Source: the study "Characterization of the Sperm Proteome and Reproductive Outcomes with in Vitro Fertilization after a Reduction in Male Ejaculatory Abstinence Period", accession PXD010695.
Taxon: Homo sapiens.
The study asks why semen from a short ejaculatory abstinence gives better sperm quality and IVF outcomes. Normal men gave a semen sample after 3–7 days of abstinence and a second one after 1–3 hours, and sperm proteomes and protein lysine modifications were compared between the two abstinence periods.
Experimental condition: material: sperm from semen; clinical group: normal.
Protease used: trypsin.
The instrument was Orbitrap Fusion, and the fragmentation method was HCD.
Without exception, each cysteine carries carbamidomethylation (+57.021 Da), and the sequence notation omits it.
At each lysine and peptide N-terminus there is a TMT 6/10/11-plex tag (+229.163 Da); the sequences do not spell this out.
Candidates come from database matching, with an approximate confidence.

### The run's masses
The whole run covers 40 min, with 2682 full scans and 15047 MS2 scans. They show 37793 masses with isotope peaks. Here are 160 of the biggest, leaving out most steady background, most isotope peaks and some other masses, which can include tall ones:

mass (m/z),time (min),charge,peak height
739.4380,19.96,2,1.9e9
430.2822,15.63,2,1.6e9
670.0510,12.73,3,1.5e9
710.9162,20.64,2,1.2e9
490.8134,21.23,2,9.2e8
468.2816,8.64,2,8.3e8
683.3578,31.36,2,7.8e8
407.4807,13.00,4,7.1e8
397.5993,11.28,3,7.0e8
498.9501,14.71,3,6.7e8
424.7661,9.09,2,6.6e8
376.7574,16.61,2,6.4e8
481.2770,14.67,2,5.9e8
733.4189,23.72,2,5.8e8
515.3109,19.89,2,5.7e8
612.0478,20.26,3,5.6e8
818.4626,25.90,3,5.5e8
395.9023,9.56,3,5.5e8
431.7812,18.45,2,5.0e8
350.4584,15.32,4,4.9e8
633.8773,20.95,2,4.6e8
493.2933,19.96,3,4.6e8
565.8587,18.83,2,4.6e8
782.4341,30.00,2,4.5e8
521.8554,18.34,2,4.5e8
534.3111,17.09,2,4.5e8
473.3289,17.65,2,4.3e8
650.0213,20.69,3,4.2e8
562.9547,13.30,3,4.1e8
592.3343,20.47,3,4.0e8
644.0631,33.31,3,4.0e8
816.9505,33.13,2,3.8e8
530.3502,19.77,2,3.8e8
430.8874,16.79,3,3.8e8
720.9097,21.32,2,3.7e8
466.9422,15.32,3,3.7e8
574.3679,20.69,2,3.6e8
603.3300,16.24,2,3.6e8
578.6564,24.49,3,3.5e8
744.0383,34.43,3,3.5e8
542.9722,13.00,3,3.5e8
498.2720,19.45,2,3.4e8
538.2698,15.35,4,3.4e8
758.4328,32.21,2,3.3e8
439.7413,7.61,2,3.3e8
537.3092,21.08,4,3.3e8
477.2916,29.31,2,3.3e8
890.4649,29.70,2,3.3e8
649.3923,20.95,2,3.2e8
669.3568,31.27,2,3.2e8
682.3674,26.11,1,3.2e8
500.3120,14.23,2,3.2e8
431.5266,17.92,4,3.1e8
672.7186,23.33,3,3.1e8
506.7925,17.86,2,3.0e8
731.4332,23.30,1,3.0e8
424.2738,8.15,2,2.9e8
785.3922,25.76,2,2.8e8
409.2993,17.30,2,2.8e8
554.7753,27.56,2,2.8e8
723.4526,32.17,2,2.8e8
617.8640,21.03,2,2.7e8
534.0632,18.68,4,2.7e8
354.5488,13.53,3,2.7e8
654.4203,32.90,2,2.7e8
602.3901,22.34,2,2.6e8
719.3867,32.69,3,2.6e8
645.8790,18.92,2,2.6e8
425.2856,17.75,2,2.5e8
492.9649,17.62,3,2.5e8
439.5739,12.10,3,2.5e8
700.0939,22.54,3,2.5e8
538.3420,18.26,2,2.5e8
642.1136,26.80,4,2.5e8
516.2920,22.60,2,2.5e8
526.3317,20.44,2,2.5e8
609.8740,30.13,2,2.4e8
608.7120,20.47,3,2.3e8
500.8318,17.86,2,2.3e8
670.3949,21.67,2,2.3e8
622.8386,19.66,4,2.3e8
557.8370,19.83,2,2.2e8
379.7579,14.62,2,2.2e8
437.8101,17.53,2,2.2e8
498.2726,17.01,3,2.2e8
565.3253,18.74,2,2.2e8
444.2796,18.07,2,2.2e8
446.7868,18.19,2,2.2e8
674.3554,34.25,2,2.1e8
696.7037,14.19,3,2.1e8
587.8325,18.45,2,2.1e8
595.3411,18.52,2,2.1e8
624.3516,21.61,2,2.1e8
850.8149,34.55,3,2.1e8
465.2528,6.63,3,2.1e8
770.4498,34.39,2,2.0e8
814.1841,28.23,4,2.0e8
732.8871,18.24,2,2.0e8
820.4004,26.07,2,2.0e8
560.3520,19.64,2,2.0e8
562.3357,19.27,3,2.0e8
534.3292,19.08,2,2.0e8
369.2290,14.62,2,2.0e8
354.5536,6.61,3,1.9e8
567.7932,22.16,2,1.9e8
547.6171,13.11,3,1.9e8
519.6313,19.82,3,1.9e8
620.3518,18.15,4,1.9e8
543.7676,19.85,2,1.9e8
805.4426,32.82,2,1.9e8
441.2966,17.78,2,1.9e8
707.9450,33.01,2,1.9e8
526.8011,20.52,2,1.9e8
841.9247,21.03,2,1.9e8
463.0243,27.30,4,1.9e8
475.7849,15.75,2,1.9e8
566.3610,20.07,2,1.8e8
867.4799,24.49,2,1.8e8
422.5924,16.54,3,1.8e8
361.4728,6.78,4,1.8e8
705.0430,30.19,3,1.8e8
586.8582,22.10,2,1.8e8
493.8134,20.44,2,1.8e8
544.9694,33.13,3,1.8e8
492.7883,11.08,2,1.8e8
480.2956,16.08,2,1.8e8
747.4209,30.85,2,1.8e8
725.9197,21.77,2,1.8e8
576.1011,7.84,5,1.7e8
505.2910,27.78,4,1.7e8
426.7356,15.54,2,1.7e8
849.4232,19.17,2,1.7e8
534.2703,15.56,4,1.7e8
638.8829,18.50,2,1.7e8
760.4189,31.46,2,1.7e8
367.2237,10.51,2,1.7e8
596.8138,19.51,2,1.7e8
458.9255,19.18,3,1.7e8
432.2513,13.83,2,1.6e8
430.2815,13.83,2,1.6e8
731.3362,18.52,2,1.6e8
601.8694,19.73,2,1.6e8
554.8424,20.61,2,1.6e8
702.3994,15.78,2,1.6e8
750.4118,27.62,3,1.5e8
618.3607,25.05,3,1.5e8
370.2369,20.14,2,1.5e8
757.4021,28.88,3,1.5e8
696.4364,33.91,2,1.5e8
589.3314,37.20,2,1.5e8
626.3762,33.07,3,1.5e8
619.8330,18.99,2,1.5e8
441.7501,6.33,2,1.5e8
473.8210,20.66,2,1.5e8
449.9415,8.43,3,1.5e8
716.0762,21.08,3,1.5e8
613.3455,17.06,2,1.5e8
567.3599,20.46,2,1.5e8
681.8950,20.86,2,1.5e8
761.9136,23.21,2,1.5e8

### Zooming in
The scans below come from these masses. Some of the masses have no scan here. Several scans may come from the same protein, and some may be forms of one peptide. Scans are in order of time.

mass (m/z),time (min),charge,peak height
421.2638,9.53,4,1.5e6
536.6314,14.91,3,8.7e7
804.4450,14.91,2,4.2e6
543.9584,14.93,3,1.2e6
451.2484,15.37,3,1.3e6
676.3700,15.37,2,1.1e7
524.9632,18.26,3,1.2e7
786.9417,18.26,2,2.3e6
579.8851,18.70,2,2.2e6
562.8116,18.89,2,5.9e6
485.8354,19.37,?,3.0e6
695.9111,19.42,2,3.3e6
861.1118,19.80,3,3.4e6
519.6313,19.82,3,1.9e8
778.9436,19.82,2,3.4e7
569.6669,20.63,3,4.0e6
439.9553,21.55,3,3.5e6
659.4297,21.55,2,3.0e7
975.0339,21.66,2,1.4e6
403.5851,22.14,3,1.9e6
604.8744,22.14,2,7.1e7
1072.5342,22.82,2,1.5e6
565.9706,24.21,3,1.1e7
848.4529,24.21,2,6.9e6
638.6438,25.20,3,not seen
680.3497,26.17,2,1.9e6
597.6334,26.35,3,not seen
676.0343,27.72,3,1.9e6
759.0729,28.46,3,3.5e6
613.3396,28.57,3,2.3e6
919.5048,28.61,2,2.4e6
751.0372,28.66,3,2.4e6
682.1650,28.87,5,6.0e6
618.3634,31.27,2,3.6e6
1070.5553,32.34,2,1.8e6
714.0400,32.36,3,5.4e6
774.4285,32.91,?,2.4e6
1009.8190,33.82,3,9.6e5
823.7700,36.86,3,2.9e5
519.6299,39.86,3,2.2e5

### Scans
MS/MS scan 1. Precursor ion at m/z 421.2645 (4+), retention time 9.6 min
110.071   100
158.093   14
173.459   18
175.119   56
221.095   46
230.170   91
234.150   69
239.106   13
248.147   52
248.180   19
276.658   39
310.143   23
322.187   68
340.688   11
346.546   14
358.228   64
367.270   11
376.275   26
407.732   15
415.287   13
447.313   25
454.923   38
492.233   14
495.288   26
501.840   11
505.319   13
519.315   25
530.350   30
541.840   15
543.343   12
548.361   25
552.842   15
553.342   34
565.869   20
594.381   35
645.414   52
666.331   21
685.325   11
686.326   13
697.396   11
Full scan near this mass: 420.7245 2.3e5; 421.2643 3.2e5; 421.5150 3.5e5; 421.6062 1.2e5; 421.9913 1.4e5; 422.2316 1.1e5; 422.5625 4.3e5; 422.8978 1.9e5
ID: AGHGAGKPTAK
Confidence: firm, 99%
From: Prolyl endopeptidase (PREP, P48147)
Annotated peaks: 110.071 is H immonium; 230.170 is tag ion; 358.228 is b2; 645.414 is y4; 248.147 is b3^2; 276.658 is b4^2; 594.381 is y8^2; 530.350 is y6^2; 376.275 is y1; 495.288 is b3; 548.361 is y3; 519.315 is b7^2; 447.313 is y2; 565.869 is y7^2; 346.546 is b7^3; 415.287 is int. GK; 543.343 is int. GAGK; 340.688 is b6^2; 501.840 is y5^2

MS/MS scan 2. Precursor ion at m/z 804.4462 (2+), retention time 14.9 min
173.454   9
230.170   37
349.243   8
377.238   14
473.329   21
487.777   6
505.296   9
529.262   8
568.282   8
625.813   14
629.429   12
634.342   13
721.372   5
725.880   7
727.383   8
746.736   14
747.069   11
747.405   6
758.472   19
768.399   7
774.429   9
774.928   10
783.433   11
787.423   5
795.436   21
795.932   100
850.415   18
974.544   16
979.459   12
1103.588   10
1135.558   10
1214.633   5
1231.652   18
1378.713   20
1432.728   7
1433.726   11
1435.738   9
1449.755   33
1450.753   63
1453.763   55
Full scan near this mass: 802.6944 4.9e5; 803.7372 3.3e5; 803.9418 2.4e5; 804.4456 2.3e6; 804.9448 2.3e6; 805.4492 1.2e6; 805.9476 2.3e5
ID: FQESEERPK
Confidence: firm, 99%
From: Heat shock 70 kDa protein 4 (HSPA4, P34932)
Annotated peaks: 795.932 is prec-NH3^2; 230.170 is tag ion; 473.329 is y2; 795.436 is prec-H2O^2; 758.472 is y4; 1231.652 is y8; 850.415 is b5; 974.544 is y6; 377.238 is b1; 634.342 is b3; 979.459 is b6; 629.429 is y3; 1135.558 is b7; 1103.588 is y7; 505.296 is b2; 568.282 is b7^2; 349.243 is a1; 487.777 is y6^2; 721.372 is b4

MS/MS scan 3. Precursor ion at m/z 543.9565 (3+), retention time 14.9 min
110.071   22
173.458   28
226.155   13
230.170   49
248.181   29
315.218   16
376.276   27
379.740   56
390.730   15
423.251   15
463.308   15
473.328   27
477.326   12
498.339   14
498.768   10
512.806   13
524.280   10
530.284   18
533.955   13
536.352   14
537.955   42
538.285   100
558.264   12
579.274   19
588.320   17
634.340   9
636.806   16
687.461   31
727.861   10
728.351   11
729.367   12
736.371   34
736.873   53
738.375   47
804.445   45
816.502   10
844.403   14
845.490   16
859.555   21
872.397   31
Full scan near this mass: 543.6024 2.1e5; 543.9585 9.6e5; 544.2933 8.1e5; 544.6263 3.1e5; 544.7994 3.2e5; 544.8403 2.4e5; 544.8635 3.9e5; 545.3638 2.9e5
ID: none found

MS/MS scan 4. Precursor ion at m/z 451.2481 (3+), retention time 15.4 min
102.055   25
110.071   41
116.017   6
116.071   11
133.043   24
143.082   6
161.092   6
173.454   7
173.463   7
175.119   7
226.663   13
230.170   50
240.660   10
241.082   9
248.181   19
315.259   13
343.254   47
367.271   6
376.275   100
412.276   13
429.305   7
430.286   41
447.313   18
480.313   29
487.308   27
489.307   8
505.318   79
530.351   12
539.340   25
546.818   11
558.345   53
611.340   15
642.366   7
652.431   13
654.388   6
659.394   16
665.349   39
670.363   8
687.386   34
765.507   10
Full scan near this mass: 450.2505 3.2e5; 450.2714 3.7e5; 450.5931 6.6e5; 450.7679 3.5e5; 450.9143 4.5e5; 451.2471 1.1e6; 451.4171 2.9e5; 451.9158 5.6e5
ID: LSQECEK
Confidence: firm, 99%
From: Heat shock 70 kDa protein 4 (HSPA4, P34932)
Annotated peaks: 376.275 is y1; 505.318 is y2; 558.345 is b3; 230.170 is tag ion; 343.254 is b1; 430.286 is b2; 665.349 is y3; 687.386 is b4; 487.308 is y2-H2O; 102.055 is E immonium; 133.043 is C(cam) immonium; 659.394 is a4; 412.276 is b2-H2O; 315.259 is a1; 530.351 is a3; 670.363 is b4-NH3

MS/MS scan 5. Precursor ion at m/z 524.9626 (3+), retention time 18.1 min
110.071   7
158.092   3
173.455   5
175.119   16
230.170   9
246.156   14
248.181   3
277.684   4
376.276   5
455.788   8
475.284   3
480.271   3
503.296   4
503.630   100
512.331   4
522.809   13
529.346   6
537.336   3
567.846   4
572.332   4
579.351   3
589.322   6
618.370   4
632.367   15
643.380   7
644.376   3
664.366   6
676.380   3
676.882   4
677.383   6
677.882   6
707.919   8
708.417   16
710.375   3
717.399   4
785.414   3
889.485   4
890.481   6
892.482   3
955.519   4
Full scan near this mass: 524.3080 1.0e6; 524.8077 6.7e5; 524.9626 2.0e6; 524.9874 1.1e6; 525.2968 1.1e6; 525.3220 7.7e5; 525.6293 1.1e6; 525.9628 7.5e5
ID: APRPSSILM(+15.99)EAR
Confidence: good, 90%
From: Acrosin (ACR, P10323)
Annotated peaks: 503.630 is prec-CH4SO^3; 175.119 is y1; 246.156 is y2; 230.170 is tag ion; 664.366 is b10^2; 277.684 is b3^2; 955.519 is y9-CH4SO; 158.092 is y1-NH3; 537.336 is b3-NH3

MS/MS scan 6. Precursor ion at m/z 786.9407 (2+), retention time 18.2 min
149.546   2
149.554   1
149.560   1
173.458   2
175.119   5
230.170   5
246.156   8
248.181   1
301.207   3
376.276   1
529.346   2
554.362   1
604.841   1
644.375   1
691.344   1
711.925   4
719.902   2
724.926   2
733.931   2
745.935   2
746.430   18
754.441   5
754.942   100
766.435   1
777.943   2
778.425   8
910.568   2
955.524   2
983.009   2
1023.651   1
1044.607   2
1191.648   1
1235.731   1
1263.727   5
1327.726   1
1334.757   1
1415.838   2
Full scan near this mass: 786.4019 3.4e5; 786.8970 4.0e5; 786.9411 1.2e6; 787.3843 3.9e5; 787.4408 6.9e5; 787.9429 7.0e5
ID: APRPSSILM(+15.99)EAR
Confidence: good, 90%
From: Acrosin (ACR, P10323)
Annotated peaks: 754.942 is prec-CH4SO^2; 778.425 is prec-NH3^2; 246.156 is y2; 175.119 is y1; 230.170 is tag ion; 1263.727 is b10-CH4SO; 301.207 is b1; 777.943 is prec-H2O^2; 955.524 is y9-CH4SO; 1334.757 is b11-CH4SO; 1327.726 is b10; 554.362 is b3

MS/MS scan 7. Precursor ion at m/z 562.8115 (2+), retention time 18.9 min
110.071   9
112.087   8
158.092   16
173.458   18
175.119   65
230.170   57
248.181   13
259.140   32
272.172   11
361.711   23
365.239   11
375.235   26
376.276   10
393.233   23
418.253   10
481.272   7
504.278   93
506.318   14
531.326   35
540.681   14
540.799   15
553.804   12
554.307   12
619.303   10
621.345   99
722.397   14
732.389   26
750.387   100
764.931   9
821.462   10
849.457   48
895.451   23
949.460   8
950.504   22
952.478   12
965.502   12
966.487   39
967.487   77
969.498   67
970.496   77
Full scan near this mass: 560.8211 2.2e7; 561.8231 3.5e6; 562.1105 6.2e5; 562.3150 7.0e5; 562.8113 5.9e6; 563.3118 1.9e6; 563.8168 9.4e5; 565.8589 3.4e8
ID: YIDEVTR
Confidence: firm, 99%
From: Voltage-dependent calcium channel subunit alpha-2/delta-2 (CACNA2D2, Q9NY47)
Annotated peaks: 750.387 is b4; 621.345 is b3; 504.278 is y4; 175.119 is y1; 230.170 is tag ion; 849.457 is b5; 259.140 is y2-NH3; 732.389 is y6; 375.235 is y3; 393.233 is b1; 950.504 is b6; 158.092 is y1-NH3; 722.397 is a4; 506.318 is b2; 554.307 is prec-H2O^2 iso1; 553.804 is prec-H2O^2; 365.239 is a1; 619.303 is y5; 821.462 is a5; 112.087 is R-NH3 immonium

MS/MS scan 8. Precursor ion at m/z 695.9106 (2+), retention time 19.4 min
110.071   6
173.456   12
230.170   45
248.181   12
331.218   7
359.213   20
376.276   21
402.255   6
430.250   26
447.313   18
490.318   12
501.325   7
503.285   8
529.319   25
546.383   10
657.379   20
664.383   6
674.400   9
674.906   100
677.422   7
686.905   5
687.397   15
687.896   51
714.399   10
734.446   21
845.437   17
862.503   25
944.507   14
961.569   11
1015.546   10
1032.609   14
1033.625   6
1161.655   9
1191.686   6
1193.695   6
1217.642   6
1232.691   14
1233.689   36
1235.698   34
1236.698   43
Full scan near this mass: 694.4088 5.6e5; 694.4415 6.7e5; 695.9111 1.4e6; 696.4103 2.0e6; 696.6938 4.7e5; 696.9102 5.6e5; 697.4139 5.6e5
ID: EAVQGMVAK
Confidence: firm, 99%
From: Voltage-dependent calcium channel subunit alpha-2/delta-2 (CACNA2D2, Q9NY47)
Annotated peaks: 230.170 is tag ion; 430.250 is b2; 862.503 is y6; 529.319 is b3; 734.446 is y5; 376.276 is y1; 359.213 is b1; 657.379 is b4; 447.313 is y2; 845.437 is b6; 687.397 is prec-NH3^2; 1032.609 is y8; 944.507 is b7; 961.569 is y7; 1015.546 is b8; 546.383 is y3; 714.399 is b5; 677.422 is y4; 331.218 is a1; 501.325 is a3; 402.255 is a2; 686.905 is prec-H2O^2

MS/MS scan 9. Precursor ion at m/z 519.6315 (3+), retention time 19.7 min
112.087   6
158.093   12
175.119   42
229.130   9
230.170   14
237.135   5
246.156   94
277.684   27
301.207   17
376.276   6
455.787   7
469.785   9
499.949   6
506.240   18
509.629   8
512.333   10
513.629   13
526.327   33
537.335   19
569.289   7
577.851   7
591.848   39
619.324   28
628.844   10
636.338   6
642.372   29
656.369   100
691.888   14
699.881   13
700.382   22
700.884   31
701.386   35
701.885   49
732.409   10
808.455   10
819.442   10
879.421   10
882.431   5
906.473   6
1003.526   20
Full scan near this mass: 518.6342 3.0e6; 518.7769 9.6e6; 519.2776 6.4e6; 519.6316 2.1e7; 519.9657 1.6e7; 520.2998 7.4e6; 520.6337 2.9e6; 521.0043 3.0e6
Against scan 5, this peptide measures about 15.99 Da lighter. Shared peaks include that scan's b3^2, y1 and y2. Shifted by that mass, divided by the ion's charge: that scan's b10^2 to 656.369.
ID: APRPSSILMEAR
Confidence: firm, 99%
From: Acrosin (ACR, P10323)
Annotated peaks: 656.369 is b10^2; 246.156 is y2; 175.119 is y1; 591.848 is b9^2; 526.327 is b8^2; 619.324 is y5; 277.684 is b3^2; 1003.526 is y9; 537.335 is b3-NH3; 506.240 is y4; 301.207 is b1; 230.170 is tag ion; 691.888 is b11^2; 513.629 is prec-H2O^3; 158.093 is y1-NH3; 819.442 is y7; 732.409 is y6; 628.844 is y11^2; 808.455 is b6-NH3; 469.785 is b7^2; 229.130 is y2-NH3; 906.473 is y8; 112.087 is R-NH3 immonium

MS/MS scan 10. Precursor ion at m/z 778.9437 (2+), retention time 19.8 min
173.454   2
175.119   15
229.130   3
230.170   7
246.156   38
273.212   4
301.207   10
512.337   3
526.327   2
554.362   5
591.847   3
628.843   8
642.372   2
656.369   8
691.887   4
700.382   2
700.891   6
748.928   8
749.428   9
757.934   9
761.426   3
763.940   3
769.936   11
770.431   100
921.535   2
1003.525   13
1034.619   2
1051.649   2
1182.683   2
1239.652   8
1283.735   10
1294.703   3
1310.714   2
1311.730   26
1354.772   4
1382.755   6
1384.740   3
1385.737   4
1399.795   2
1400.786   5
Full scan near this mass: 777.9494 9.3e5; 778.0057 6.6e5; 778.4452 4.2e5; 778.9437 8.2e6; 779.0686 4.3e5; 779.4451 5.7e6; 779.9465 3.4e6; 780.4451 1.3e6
Same neutral mass as scan 9, at another charge and at about the same time. Recurring here: scan 9's b8^2, b9^2, b10^2, b11^2, y1, y2, y9 and y11^2.
ID: APRPSSILMEAR
Confidence: firm, 99%
From: Acrosin (ACR, P10323)
Annotated peaks: 770.431 is prec-NH3^2; 246.156 is y2; 1311.730 is b10; 175.119 is y1; 1003.525 is y9; 769.936 is prec-H2O^2; 1283.735 is a10; 301.207 is b1; 1239.652 is y11-NH3; 628.843 is y11^2; 656.369 is b10^2; 230.170 is tag ion; 1382.755 is b11; 554.362 is b3; 691.887 is b11^2; 273.212 is a1; 1354.772 is a11; 591.847 is b9^2; 1294.703 is b10-NH3; 229.130 is y2-NH3; 1051.649 is b8; 526.327 is b8^2; 921.535 is b7-NH3; 1182.683 is b9; 1034.619 is b8-NH3

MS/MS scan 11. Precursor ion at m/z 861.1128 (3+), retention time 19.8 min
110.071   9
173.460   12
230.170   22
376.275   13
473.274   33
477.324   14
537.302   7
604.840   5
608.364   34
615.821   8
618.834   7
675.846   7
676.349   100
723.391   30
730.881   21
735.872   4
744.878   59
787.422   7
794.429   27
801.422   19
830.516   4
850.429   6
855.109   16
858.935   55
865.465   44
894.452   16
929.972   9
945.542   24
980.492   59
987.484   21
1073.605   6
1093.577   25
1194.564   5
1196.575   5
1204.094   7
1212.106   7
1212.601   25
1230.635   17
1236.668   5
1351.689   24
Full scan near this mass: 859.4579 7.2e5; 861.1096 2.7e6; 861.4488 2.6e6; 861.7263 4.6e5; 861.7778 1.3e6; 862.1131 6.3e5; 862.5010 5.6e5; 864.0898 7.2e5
ID: NKEDQYDHLDAADMTK
Confidence: firm, 98%
From: Heat shock 70 kDa protein 4 (HSPA4, P34932)
Annotated peaks: 676.349 is b7^2; 980.492 is y7; 744.878 is b8^2; 858.935 is b10^2; 865.465 is y6; 608.364 is y3; 473.274 is b4^2; 723.391 is y4; 794.429 is y5; 1093.577 is y8; 1351.689 is b7; 945.542 is b4; 230.170 is tag ion; 987.484 is b13^2; 801.422 is b9^2; 1230.635 is y9; 855.109 is prec-H2O^3; 894.452 is b11^2; 477.324 is y2; 376.275 is y1; 929.972 is b12^2; 110.071 is H immonium; 615.821 is y9^2; 618.834 is b6^2; 537.302 is b5^2; 1073.605 is b5; 1236.668 is b6; 735.872 is b8-H2O^2; 830.516 is b3

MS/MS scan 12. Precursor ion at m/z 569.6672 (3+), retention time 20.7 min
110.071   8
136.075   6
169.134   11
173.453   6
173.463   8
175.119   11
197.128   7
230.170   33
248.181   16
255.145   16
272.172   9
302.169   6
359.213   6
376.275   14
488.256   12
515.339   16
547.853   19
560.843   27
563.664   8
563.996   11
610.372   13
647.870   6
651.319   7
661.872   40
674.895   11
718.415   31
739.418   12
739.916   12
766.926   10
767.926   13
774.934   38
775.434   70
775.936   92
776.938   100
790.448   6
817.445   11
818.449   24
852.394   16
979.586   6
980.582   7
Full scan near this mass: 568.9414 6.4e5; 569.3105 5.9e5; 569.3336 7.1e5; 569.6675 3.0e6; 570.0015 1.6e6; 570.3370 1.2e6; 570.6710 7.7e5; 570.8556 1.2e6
ID: EEYSNLKLPR
Confidence: firm, 99%
From: Attractin (ATRN, O75882)
Annotated peaks: 661.872 is b7^2; 230.170 is tag ion; 718.415 is b8^2; 852.394 is b5; 255.145 is y2-NH3; 610.372 is y8^2; 488.256 is b2; 175.119 is y1; 563.996 is prec-NH3^3; 674.895 is y9^2; 272.172 is y2; 563.664 is prec-H2O^3; 651.319 is b3; 136.075 is Y immonium; 359.213 is b1

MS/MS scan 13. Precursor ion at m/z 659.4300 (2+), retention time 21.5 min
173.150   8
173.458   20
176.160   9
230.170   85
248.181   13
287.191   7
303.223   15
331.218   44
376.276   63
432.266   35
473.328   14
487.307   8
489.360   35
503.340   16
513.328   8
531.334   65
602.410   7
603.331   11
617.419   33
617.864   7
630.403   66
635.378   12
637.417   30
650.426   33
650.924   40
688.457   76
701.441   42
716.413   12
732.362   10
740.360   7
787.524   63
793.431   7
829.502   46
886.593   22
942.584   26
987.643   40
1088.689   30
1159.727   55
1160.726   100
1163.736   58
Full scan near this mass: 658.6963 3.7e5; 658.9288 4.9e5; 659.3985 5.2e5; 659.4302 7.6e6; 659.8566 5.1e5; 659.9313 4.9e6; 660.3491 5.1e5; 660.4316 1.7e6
ID: TTVVAQLK
Confidence: firm, 99%
From: Eukaryotic translation initiation factor 3 subunit E (EIF3E, P60228)
Annotated peaks: 230.170 is tag ion; 688.457 is y4; 630.403 is b4; 531.334 is b3; 787.524 is y5; 376.276 is y1; 829.502 is b6; 331.218 is b1; 701.441 is b5; 650.924 is prec-H2O^2 iso1; 987.643 is y7; 432.266 is b2; 489.360 is y2; 617.419 is y3; 650.426 is prec-H2O^2; 942.584 is b7; 886.593 is y6; 503.340 is a3; 303.223 is a1; 513.328 is b3-H2O; 602.410 is a4

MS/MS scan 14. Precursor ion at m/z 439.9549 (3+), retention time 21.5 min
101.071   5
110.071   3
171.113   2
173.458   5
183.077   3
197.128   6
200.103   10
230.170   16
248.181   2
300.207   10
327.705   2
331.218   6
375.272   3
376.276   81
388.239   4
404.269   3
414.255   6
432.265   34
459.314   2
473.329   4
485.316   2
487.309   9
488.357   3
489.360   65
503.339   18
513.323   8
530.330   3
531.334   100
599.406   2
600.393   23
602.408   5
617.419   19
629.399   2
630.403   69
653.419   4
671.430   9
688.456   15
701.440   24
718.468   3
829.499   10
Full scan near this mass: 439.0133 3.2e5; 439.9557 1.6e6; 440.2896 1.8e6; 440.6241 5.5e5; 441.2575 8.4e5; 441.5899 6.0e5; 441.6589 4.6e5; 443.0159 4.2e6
Same neutral mass as scan 13, at another charge and at about the same time. Shared peaks include scan 13's b3, b4, b5, b6, y1, y2, y3 and y4.
ID: TTVVAQLK
Confidence: firm, 99%
From: Eukaryotic translation initiation factor 3 subunit E (EIF3E, P60228)
Annotated peaks: 531.334 is b3; 376.276 is y1; 630.403 is b4; 489.360 is y2; 432.265 is b2; 701.440 is b5; 600.393 is y3-NH3; 617.419 is y3; 503.339 is a3; 230.170 is tag ion; 688.456 is y4; 200.103 is int. AQ; 829.499 is b6; 671.430 is y4-NH3; 513.323 is b3-H2O; 331.218 is b1; 414.255 is b2-H2O; 602.408 is a4; 101.071 is Q immonium; 404.269 is a2; 171.113 is int. VA; 485.316 is y7-H2O^2; 599.406 is y3-H2O

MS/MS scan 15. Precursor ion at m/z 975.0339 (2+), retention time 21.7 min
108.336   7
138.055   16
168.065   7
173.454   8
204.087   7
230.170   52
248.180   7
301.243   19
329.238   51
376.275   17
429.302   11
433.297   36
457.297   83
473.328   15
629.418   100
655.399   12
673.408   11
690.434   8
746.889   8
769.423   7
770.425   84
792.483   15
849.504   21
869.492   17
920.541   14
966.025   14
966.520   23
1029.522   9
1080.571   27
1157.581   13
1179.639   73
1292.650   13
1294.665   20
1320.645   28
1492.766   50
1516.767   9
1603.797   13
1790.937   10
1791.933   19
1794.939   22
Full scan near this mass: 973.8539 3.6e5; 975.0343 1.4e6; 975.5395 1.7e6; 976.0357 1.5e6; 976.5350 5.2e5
ID: VQPTN(+0.98)VCAGYPVGK
Confidence: firm, 99%
From: Acrosin (ACR, P10323)
Annotated peaks: 629.418 is y4; 770.425 is b5; 457.297 is b2; 1179.639 is y9; 230.170 is tag ion; 329.238 is b1; 1492.766 is y12; 433.297 is y2; 1320.645 is b10; 1080.571 is y8; 966.520 is prec-NH3^2; 849.504 is y6; 1294.665 is y10; 301.243 is a1; 376.275 is y1; 869.492 is b6; 792.483 is y5; 966.025 is prec-H2O^2; 920.541 is y7; 1603.797 is y13-NH3; 1157.581 is b9; 1292.650 is a10; 655.399 is b4; 429.302 is a2; 1516.767 is b12; 1029.522 is b7; 746.889 is y12^2

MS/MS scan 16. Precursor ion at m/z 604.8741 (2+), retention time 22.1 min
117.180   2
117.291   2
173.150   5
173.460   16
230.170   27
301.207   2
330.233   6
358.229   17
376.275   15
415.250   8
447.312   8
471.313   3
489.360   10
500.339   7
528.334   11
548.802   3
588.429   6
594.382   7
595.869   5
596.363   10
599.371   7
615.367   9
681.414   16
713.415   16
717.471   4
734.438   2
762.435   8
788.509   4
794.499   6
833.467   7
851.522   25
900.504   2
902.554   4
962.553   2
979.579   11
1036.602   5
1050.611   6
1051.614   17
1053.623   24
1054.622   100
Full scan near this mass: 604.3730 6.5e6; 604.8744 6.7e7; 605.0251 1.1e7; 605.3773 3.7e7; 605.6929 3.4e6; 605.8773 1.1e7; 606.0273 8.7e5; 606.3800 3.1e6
ID: QGLSFAK
Confidence: firm, 99%
From: Acrosin (ACR, P10323)
Annotated peaks: 230.170 is tag ion; 851.522 is y6; 358.229 is b1; 681.414 is y4; 376.275 is y1; 528.334 is b3; 596.363 is prec-NH3^2; 615.367 is b4; 415.250 is b2; 447.312 is y2; 762.435 is b5; 594.382 is y3; 833.467 is b6; 500.339 is a3; 330.233 is a1; 794.499 is y5; 595.869 is prec-H2O^2; 734.438 is a5

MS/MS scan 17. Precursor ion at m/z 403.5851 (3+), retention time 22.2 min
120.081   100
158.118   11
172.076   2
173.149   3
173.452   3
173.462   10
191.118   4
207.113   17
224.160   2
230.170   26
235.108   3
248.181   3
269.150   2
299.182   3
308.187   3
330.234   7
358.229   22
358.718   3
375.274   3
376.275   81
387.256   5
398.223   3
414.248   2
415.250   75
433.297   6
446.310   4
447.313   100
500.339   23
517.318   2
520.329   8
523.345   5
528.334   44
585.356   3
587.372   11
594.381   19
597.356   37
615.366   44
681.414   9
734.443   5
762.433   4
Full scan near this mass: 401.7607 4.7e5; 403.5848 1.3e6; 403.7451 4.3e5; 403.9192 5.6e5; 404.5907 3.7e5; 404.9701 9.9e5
The same neutral mass as scan 16, at another charge and at about the same time. The peaks in common include that scan's b2, b3, b4, b5, y1, y2, y3 and y4.
ID: QGLSFAK
Confidence: firm, 99%
From: Acrosin (ACR, P10323)
Annotated peaks: 447.313 is y2; 120.081 is F immonium; 376.275 is y1; 415.250 is b2; 528.334 is b3; 615.366 is b4; 597.356 is b4-H2O; 230.170 is tag ion; 500.339 is a3; 358.229 is b1; 594.381 is y3; 207.113 is int. SF-CO; 587.372 is a4; 681.414 is y4; 330.234 is a1; 734.443 is a5; 387.256 is a2; 762.433 is b5; 398.223 is b2-NH3; 235.108 is int. SF; 224.160 is y2^2

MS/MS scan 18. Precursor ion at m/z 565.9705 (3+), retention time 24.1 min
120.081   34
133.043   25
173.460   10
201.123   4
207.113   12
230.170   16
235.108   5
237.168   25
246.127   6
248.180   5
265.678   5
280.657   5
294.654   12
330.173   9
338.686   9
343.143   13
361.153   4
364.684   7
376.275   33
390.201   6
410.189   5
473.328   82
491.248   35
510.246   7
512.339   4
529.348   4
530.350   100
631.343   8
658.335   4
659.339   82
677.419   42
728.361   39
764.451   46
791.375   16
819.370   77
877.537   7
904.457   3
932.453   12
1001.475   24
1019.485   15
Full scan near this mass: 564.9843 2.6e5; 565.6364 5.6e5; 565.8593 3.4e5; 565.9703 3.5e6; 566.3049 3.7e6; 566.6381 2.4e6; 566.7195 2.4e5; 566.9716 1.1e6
ID: CTPACISFGPK
Confidence: firm, 99%
From: Heat shock 70 kDa protein 4 (HSPA4, P34932)
Annotated peaks: 530.350 is y3; 659.339 is b4; 473.328 is y2; 819.370 is b5; 764.451 is y5; 677.419 is y4; 491.248 is b2; 120.081 is F immonium; 376.275 is y1; 237.168 is y2^2; 133.043 is C(cam) immonium; 1001.475 is b7-H2O; 791.375 is a5; 230.170 is tag ion; 1019.485 is b7; 343.143 is int. CIS-H2O; 207.113 is int. SF-CO; 932.453 is b6; 631.343 is a4; 877.537 is y6; 390.201 is b1; 265.678 is y3^2; 235.108 is int. SF; 201.123 is int. IS; 361.153 is int. CIS; 512.339 is y3-H2O; 904.457 is a6

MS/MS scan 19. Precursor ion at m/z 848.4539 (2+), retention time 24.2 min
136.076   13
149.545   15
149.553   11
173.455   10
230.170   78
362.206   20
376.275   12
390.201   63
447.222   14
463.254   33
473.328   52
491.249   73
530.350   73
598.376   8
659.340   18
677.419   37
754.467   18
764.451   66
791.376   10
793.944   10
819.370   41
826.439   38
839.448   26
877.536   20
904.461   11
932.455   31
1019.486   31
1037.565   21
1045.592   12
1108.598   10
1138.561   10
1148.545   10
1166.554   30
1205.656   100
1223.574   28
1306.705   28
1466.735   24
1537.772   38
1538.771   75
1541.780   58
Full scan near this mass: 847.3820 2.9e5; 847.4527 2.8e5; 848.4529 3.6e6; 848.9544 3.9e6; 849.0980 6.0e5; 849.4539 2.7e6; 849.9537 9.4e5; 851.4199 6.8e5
The same neutral mass as scan 18, at another charge and at about the same time. The peaks in common include that scan's b6, b7, y1, y2, y3, y4, y5 and y6.
ID: CTPACISFGPK
Confidence: firm, 99%
From: Heat shock 70 kDa protein 4 (HSPA4, P34932)
Annotated peaks: 1205.656 is y9; 230.170 is tag ion; 491.249 is b2; 530.350 is y3; 764.451 is y5; 390.201 is b1; 473.328 is y2; 819.370 is b5; 677.419 is y4; 463.254 is a2; 1019.486 is b7; 932.455 is b6; 1166.554 is b8; 1306.705 is y10; 1223.574 is b9; 839.448 is prec-H2O^2; 1037.565 is y7; 877.536 is y6; 362.206 is a1; 659.340 is b4; 376.275 is y1; 904.461 is a6; 1108.598 is y8; 791.376 is a5; 1148.545 is b8-H2O; 1138.561 is a8

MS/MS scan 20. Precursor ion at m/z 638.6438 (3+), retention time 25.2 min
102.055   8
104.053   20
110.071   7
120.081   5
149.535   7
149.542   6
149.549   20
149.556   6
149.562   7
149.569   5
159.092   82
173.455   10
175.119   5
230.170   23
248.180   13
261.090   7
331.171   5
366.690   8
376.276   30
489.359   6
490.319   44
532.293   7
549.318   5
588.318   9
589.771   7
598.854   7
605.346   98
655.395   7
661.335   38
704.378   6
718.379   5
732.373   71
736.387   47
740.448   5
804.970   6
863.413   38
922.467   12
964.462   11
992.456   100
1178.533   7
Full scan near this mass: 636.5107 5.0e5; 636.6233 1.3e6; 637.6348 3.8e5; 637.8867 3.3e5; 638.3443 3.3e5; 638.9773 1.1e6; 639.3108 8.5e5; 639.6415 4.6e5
ID: STNEAMEWMN(+0.98)NK
Confidence: firm, 98%
From: Heat shock 70 kDa protein 4 (HSPA4, P34932)
Annotated peaks: 992.456 is b7; 605.346 is y3; 159.092 is W immonium; 732.373 is b5; 736.387 is y4; 490.319 is y2; 661.335 is b4; 863.413 is b6; 376.276 is y1; 230.170 is tag ion; 104.053 is M immonium; 922.467 is y5; 964.462 is a7; 588.318 is y3-NH3; 102.055 is E immonium; 1178.533 is b8; 532.293 is b3; 261.090 is int. ME; 704.378 is a5; 718.379 is y4-H2O

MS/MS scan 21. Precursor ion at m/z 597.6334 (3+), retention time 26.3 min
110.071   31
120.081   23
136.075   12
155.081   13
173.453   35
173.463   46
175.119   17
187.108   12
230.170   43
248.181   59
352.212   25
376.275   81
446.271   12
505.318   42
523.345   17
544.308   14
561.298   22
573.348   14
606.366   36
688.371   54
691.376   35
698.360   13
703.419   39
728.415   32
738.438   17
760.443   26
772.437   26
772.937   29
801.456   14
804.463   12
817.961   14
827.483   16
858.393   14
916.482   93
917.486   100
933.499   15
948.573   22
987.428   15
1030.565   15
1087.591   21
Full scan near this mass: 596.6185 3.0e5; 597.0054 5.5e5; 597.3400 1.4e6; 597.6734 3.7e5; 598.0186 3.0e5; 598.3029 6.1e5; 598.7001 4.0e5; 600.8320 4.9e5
ID: QWFIECHDLTGR
Confidence: firm, 99%
From: IQ and AAA domain-containing protein 1-like (IQCA1L, A6NCM1)
Annotated peaks: 917.486 is b5-NH3 iso1; 916.482 is b5-NH3; 230.170 is tag ion; 691.376 is b3; 110.071 is H immonium; 120.081 is F immonium; 561.298 is y5; 175.119 is y1; 933.499 is b5; 987.428 is y8; 544.308 is b2; 858.393 is y7; 698.360 is y6; 446.271 is y4; 804.463 is b4
Likely also present: TLEDIDLGPTEK [z=3] - 376.275 is y1; 505.318 is y2; 573.348 is b3; 606.366 is y3; 688.371 is b4; 703.419 is y4; 760.443 is y5; 801.456 is b5

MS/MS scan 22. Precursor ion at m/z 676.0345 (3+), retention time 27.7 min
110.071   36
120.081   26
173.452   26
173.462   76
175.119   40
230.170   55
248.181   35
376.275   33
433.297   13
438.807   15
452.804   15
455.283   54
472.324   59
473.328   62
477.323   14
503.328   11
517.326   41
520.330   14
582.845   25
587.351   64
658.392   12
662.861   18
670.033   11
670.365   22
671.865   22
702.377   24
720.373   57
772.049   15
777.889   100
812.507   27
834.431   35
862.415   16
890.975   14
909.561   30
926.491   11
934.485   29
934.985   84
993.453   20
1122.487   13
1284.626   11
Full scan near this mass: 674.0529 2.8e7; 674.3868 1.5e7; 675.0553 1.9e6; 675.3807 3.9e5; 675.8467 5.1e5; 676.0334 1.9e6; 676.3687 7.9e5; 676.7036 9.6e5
ID: GKFLEMCN(+0.98)DLLAR
Confidence: firm, 99%
From: Heat shock 70 kDa protein 4 (HSPA4, P34932)
Annotated peaks: 777.889 is b9^2; 587.351 is y5; 472.324 is y4; 720.373 is b8^2; 230.170 is tag ion; 517.326 is b5^2; 175.119 is y1; 834.431 is b10^2; 120.081 is F immonium; 582.845 is b6^2; 702.377 is y6; 670.365 is prec-NH3^3; 993.453 is y8; 662.861 is b7^2; 862.415 is y7; 452.804 is b4^2; 890.975 is b11^2; 1122.487 is y9; 670.033 is prec-H2O^3; 926.491 is b12^2

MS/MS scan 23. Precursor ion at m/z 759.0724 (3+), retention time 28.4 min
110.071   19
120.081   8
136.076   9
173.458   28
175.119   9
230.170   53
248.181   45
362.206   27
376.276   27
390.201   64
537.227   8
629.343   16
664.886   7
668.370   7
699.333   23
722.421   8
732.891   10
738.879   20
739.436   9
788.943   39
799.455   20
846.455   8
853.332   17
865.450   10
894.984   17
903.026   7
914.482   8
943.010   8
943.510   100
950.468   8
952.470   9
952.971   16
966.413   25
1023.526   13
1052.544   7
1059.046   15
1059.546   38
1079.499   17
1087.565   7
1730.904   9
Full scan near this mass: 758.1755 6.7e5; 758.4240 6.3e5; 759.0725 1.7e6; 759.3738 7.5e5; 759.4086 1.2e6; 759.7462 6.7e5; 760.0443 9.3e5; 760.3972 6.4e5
ID: CPPDTFGKDFFEK
Confidence: firm, 99%
From: Sperm-associated antigen 17 (SPAG17, Q6Q759)
Annotated peaks: 943.510 is y12^2; 390.201 is b1; 230.170 is tag ion; 788.943 is y9^2; 362.206 is a1; 376.276 is y1; 699.333 is b4; 738.879 is b9^2; 799.455 is y4; 894.984 is y11^2; 629.343 is y12^3; 846.455 is y10^2; 120.081 is F immonium; 914.482 is y5; 950.468 is b12^2; 664.886 is y7^2

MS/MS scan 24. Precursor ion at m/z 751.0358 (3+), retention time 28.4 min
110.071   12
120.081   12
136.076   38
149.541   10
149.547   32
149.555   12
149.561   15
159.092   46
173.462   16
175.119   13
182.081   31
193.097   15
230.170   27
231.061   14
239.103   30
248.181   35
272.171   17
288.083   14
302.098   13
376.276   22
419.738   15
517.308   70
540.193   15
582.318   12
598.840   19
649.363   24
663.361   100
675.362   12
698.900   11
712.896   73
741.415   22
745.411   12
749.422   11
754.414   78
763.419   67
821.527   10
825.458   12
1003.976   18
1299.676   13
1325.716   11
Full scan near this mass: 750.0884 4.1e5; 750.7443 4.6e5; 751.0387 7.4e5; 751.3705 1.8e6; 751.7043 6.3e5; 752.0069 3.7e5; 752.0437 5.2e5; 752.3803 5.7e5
ID: AKYPDYEVTWAN(+0.98)DGY
Confidence: good, 95%
From: 14 kDa phosphohistidine phosphatase (PHPT1, Q9NRX4)
Annotated peaks: 663.361 is b7^2; 754.414 is b9-H2O^2; 712.896 is b8^2; 517.308 is b5^2; 763.419 is b9^2; 159.092 is W immonium; 136.076 is Y immonium; 182.081 is y1; 239.103 is y2; 230.170 is tag ion; 598.840 is b6^2; 540.193 is y5; 288.083 is int. N(+0.98)DG; 231.061 is int. N(+0.98)D; 302.098 is int. AN(+0.98)D; 1325.716 is b7; 821.527 is b3

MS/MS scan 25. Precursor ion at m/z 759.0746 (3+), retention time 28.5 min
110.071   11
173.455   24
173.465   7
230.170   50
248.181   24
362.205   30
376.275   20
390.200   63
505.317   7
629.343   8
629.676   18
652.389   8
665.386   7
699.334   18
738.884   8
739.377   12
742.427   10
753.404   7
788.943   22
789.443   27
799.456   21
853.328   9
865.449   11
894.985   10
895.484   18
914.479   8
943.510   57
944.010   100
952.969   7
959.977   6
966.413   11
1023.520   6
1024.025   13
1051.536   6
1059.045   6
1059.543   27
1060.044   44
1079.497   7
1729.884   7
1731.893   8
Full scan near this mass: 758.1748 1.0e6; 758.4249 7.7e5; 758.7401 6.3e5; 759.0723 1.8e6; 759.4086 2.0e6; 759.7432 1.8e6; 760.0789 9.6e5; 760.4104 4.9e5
The same precursor as scan 23 and at about the same time. Shared peaks include that scan's b9^2, y1, y4, y5, y9^2, y11^2, y12^2 and y12^3.
ID: CPPDTFGKDFFEK
Confidence: firm, 99%
From: Sperm-associated antigen 17 (SPAG17, Q6Q759)
Annotated peaks: 944.010 is y12^2 iso1; 390.200 is b1; 943.510 is y12^2; 230.170 is tag ion; 362.205 is a1; 789.443 is y9^2 iso1; 788.943 is y9^2; 799.456 is y4; 376.275 is y1; 895.484 is y11^2 iso1; 629.676 is y12^3 iso1; 699.334 is b4; 894.985 is y11^2; 629.343 is y12^3; 652.389 is y3; 914.479 is y5; 738.884 is b9^2; 505.317 is y2; 753.404 is prec-NH3^3

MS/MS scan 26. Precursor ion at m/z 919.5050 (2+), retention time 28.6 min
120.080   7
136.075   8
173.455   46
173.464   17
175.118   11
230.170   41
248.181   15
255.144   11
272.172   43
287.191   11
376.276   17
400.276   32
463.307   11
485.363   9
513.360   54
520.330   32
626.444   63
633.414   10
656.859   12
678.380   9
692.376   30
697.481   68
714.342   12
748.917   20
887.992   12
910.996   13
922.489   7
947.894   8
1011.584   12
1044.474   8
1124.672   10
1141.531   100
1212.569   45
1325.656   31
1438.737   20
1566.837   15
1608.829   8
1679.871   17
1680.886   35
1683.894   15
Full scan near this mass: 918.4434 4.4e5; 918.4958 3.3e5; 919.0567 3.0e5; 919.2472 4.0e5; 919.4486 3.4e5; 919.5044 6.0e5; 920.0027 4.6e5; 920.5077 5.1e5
ID: GLLLAPGCLPSEEPR
Confidence: firm, 99%
From: Transmembrane and coiled-coil domain-containing protein 4 (TMCO4, Q5TGY1)
Annotated peaks: 1141.531 is y10; 697.481 is b5; 626.444 is b4; 513.360 is b3; 1212.569 is y11; 272.172 is y2; 230.170 is tag ion; 400.276 is b2; 1325.656 is y12; 1438.737 is y13; 1566.837 is b13; 910.996 is prec-NH3^2; 714.342 is y6; 1011.584 is b8; 175.118 is y1; 287.191 is b1; 255.144 is y2-NH3; 1124.672 is b9; 485.363 is a3; 1044.474 is y9

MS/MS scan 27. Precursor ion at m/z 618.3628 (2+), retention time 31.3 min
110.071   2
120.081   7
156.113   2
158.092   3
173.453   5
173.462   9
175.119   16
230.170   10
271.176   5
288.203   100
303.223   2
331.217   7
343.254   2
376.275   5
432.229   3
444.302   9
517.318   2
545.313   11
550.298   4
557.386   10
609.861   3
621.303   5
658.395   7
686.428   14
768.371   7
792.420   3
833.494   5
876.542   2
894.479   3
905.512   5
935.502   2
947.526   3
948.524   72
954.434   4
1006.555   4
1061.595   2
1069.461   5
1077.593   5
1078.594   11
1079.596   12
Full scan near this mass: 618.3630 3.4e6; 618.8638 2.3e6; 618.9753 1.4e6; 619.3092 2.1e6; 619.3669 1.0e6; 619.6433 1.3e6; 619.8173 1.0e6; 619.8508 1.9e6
ID: TLLEFDLR
Confidence: firm, 99%
From: Dynein regulatory complex subunit 5 (TCTE1, Q5JU00)
Annotated peaks: 288.203 is y2; 948.524 is b6; 175.119 is y1; 686.428 is b4; 230.170 is tag ion; 557.386 is b3; 444.302 is b2; 120.081 is F immonium; 331.217 is b1; 271.176 is y2-NH3; 833.494 is b5; 905.512 is y7; 550.298 is y4; 158.092 is y1-NH3; 792.420 is y6; 303.223 is a1
Likely also present: DSLLQDGEFSMDLR [z=3] - 432.229 is b2; 545.313 is b3; 621.303 is y5; 658.395 is b4; 768.371 is y6; 954.434 is y8; 1069.461 is y9

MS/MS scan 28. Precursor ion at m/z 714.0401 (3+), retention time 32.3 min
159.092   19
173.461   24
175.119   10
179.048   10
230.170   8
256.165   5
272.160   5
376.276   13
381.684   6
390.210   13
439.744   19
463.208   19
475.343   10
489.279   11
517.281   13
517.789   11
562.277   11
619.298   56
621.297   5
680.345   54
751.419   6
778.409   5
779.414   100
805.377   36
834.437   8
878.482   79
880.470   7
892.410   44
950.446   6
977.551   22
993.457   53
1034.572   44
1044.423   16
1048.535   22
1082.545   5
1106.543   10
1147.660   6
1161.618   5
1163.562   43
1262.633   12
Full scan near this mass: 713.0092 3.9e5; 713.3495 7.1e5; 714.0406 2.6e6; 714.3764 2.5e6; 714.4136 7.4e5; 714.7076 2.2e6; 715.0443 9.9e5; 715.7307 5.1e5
ID: ESAYVVVGITSWGVGCAR
Confidence: firm, 99%
From: Acrosin (ACR, P10323)
Annotated peaks: 779.414 is b5; 878.482 is b6; 619.298 is y6; 680.345 is b4; 993.457 is y9; 1034.572 is b8; 892.410 is y8; 1163.562 is y11; 805.377 is y7; 977.551 is b7; 463.208 is y4; 159.092 is W immonium; 517.281 is b3; 1262.633 is y12; 562.277 is y5; 175.119 is y1; 1106.543 is y10; 230.170 is tag ion; 751.419 is a5; 1147.660 is b9; 256.165 is int. VVG; 272.160 is int. GIT

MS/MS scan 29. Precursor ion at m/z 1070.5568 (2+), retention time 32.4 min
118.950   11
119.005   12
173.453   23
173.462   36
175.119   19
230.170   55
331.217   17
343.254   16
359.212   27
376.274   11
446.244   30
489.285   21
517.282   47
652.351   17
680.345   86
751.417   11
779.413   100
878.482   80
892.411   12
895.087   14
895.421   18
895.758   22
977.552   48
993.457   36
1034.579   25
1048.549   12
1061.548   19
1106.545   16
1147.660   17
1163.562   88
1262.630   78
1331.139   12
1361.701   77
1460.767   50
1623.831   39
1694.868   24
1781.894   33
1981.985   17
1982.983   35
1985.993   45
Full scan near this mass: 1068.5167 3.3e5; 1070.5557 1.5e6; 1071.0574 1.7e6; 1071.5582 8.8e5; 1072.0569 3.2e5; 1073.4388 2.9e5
Same neutral mass as scan 28, at another charge and at about the same time. Recurring here: that scan's b8, b9, y1, y8, y9, y10, y11 and y12.
ID: ESAYVVVGITSWGVGCAR
Confidence: firm, 99%
From: Acrosin (ACR, P10323)
Annotated peaks: 779.413 is b5; 1163.562 is y11; 680.345 is b4; 878.482 is b6; 1262.630 is y12; 1361.701 is y13; 230.170 is tag ion; 1460.767 is y14; 977.552 is b7; 517.282 is b3; 1623.831 is y15; 993.457 is y9; 1781.894 is y17; 446.244 is b2; 359.212 is b1; 1034.579 is b8; 1694.868 is y16; 489.285 is a3; 175.119 is y1; 1061.548 is prec-H2O^2; 1147.660 is b9; 331.217 is a1; 652.351 is a4; 1106.545 is y10; 892.411 is y8; 751.417 is a5

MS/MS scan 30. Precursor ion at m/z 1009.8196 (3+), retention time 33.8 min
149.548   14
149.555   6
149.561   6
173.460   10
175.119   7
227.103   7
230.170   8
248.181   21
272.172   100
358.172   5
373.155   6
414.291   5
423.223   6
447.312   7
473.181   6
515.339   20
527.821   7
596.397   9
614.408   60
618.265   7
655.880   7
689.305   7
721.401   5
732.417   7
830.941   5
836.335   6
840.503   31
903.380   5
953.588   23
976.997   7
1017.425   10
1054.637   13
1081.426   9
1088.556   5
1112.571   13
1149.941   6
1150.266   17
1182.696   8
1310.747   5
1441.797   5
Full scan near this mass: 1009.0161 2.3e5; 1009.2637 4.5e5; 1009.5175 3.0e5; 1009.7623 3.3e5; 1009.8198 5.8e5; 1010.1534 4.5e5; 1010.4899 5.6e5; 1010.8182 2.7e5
ID: ALTVPELTQQM(+15.99)FDARNMM(+15.99)AACDPR
Confidence: tentative, 55%
Also possible: ALTVPELTQQMFDARNM(+15.99)M(+15.99)AACDPR, speculative, 35%; ALTVPELTQQM(+15.99)FDARNM(+15.99)MAACDPR, speculative, 5%
Positional isomers that this scan does not fully resolve.
From: Tubulin beta-6 chain (TUBB6, Q9BUF5)
Annotated peaks (top candidate): 272.172 is y2; 614.408 is b4; 840.503 is b6; 953.588 is b7; 515.339 is b3; 1054.637 is b8; 1017.425 is y9-CH4SO; 1081.426 is y9; 596.397 is b4-H2O; 230.170 is tag ion; 1182.696 is b9; 227.103 is int. PE; 689.305 is y6; 618.265 is y5; 175.119 is y1; 836.335 is y7; 1310.747 is b10; 358.172 is int. TQQ; 903.380 is y8-CH4SO; 414.291 is b2

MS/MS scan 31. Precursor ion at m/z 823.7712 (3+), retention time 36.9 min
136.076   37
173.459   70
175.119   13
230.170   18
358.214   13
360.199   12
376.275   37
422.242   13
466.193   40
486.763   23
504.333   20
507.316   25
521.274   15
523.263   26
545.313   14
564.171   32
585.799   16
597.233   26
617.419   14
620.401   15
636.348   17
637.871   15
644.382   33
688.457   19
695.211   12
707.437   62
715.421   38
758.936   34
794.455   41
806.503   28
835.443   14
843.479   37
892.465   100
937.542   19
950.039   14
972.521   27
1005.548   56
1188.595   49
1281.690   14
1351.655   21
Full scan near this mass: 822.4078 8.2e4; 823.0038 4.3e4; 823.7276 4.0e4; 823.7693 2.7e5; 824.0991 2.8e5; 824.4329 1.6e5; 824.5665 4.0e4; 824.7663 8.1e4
ID: LSDVAQESEYLIGQALYANR
Confidence: good, 90%
From: Dynein regulatory complex subunit 5 (TCTE1, Q5JU00)
Annotated peaks: 892.465 is y8; 1005.548 is y9; 1188.595 is b9; 715.421 is b5; 136.076 is Y immonium; 843.479 is b6; 644.382 is b4; 972.521 is b7; 523.263 is y4; 1351.655 is b10; 230.170 is tag ion; 636.348 is y5; 545.313 is b3; 835.443 is y7; 1281.690 is y11; 175.119 is y1; 360.199 is y3

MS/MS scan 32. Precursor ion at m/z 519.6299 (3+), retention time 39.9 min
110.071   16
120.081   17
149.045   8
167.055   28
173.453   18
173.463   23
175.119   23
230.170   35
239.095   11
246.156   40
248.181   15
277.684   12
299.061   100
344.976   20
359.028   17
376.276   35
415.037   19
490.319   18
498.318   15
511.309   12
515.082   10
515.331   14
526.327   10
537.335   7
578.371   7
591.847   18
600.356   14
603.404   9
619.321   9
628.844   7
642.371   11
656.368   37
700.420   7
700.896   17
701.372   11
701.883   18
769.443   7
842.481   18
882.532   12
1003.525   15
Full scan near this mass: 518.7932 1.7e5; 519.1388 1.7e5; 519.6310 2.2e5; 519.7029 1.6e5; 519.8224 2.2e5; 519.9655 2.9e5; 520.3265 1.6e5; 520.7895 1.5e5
Same precursor as scan 9, but 20 min later. The peaks in common include scan 9's b8^2, b9^2, b10^2, y1, y2, y5, y9 and y11^2.
ID: APRPSSILMEAR
Confidence: firm, 99%
From: Acrosin (ACR, P10323)
Annotated peaks: 246.156 is y2; 656.368 is b10^2; 230.170 is tag ion; 175.119 is y1; 591.847 is b9^2; 1003.525 is y9; 277.684 is b3^2; 526.327 is b8^2; 619.321 is y5; 537.335 is b3-NH3; 628.844 is y11^2

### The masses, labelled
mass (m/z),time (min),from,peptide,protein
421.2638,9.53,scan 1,AGHGAGKPTAK,PREP
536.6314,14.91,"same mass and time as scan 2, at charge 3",FQESEERPK,HSPA4
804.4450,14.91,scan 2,FQESEERPK,HSPA4
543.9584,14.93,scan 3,unknown,-
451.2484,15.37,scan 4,LSQECEK,HSPA4
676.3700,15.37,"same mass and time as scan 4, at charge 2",LSQECEK,HSPA4
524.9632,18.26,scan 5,APRPSSILM(+15.99)EAR,ACR
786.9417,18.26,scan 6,APRPSSILM(+15.99)EAR,ACR
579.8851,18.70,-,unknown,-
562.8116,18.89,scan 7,YIDEVTR,CACNA2D2
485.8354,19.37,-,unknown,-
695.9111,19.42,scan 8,EAVQGMVAK,CACNA2D2
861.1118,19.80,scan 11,NKEDQYDHLDAADMTK,HSPA4
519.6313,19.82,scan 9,APRPSSILMEAR,ACR
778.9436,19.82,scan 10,APRPSSILMEAR,ACR
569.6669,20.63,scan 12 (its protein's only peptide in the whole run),EEYSNLKLPR,ATRN (rests on one peptide)
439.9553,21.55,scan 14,TTVVAQLK,EIF3E
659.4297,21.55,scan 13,TTVVAQLK,EIF3E
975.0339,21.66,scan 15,VQPTN(+0.98)VCAGYPVGK,ACR
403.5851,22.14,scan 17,QGLSFAK,ACR
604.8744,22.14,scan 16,QGLSFAK,ACR
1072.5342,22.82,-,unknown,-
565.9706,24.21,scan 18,CTPACISFGPK,HSPA4
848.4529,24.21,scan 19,CTPACISFGPK,HSPA4
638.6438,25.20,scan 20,STNEAMEWMN(+0.98)NK,HSPA4
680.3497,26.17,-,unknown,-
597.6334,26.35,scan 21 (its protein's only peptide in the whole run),QWFIECHDLTGR,IQCA1L (rests on one peptide)
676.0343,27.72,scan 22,GKFLEMCN(+0.98)DLLAR,HSPA4
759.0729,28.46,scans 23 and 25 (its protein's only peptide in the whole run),CPPDTFGKDFFEK,SPAG17 (rests on one peptide)
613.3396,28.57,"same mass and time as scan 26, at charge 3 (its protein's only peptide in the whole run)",GLLLAPGCLPSEEPR,TMCO4 (rests on one peptide)
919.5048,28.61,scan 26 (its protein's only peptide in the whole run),GLLLAPGCLPSEEPR,TMCO4 (rests on one peptide)
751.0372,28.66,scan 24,AKYPDYEVTWAN(+0.98)DGY,PHPT1
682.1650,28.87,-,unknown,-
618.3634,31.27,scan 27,TLLEFDLR,TCTE1
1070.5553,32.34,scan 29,ESAYVVVGITSWGVGCAR,ACR
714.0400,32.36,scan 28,ESAYVVVGITSWGVGCAR,ACR
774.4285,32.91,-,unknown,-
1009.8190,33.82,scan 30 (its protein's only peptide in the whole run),ALTVPELTQQM(+15.99)FDARNMM(+15.99)AACDPR (site uncertain),TUBB6 (rests on one peptide)
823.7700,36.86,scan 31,LSDVAQESEYLIGQALYANR,TCTE1
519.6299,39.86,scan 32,APRPSSILMEAR,ACR

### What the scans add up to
- Scans 2, 4, 11, 18, 19, 20 and 22: 6 peptides of Heat shock 70 kDa protein 4 (HSPA4, P34932). These scans cover residues 34-44, 266-272, 304-316, 689-697, 718-733 and 737-748 of its 840 residues.
- Scans 5, 6, 9, 10, 15, 16, 17, 28, 29 and 32: 4 peptides of Acrosin (ACR, P10323). These scans cover residues 189-200, 219-232, 251-268 and 380-386 of its 421 residues.
- Scans 7 and 8: 2 peptides of Voltage-dependent calcium channel subunit alpha-2/delta-2 (CACNA2D2, Q9NY47). These scans cover residues 358-366 and 617-623 of its 1150 residues.
- Scans 27 and 31: 2 peptides of Dynein regulatory complex subunit 5 (TCTE1, Q5JU00). These scans cover residues 447-474 of its 501 residues.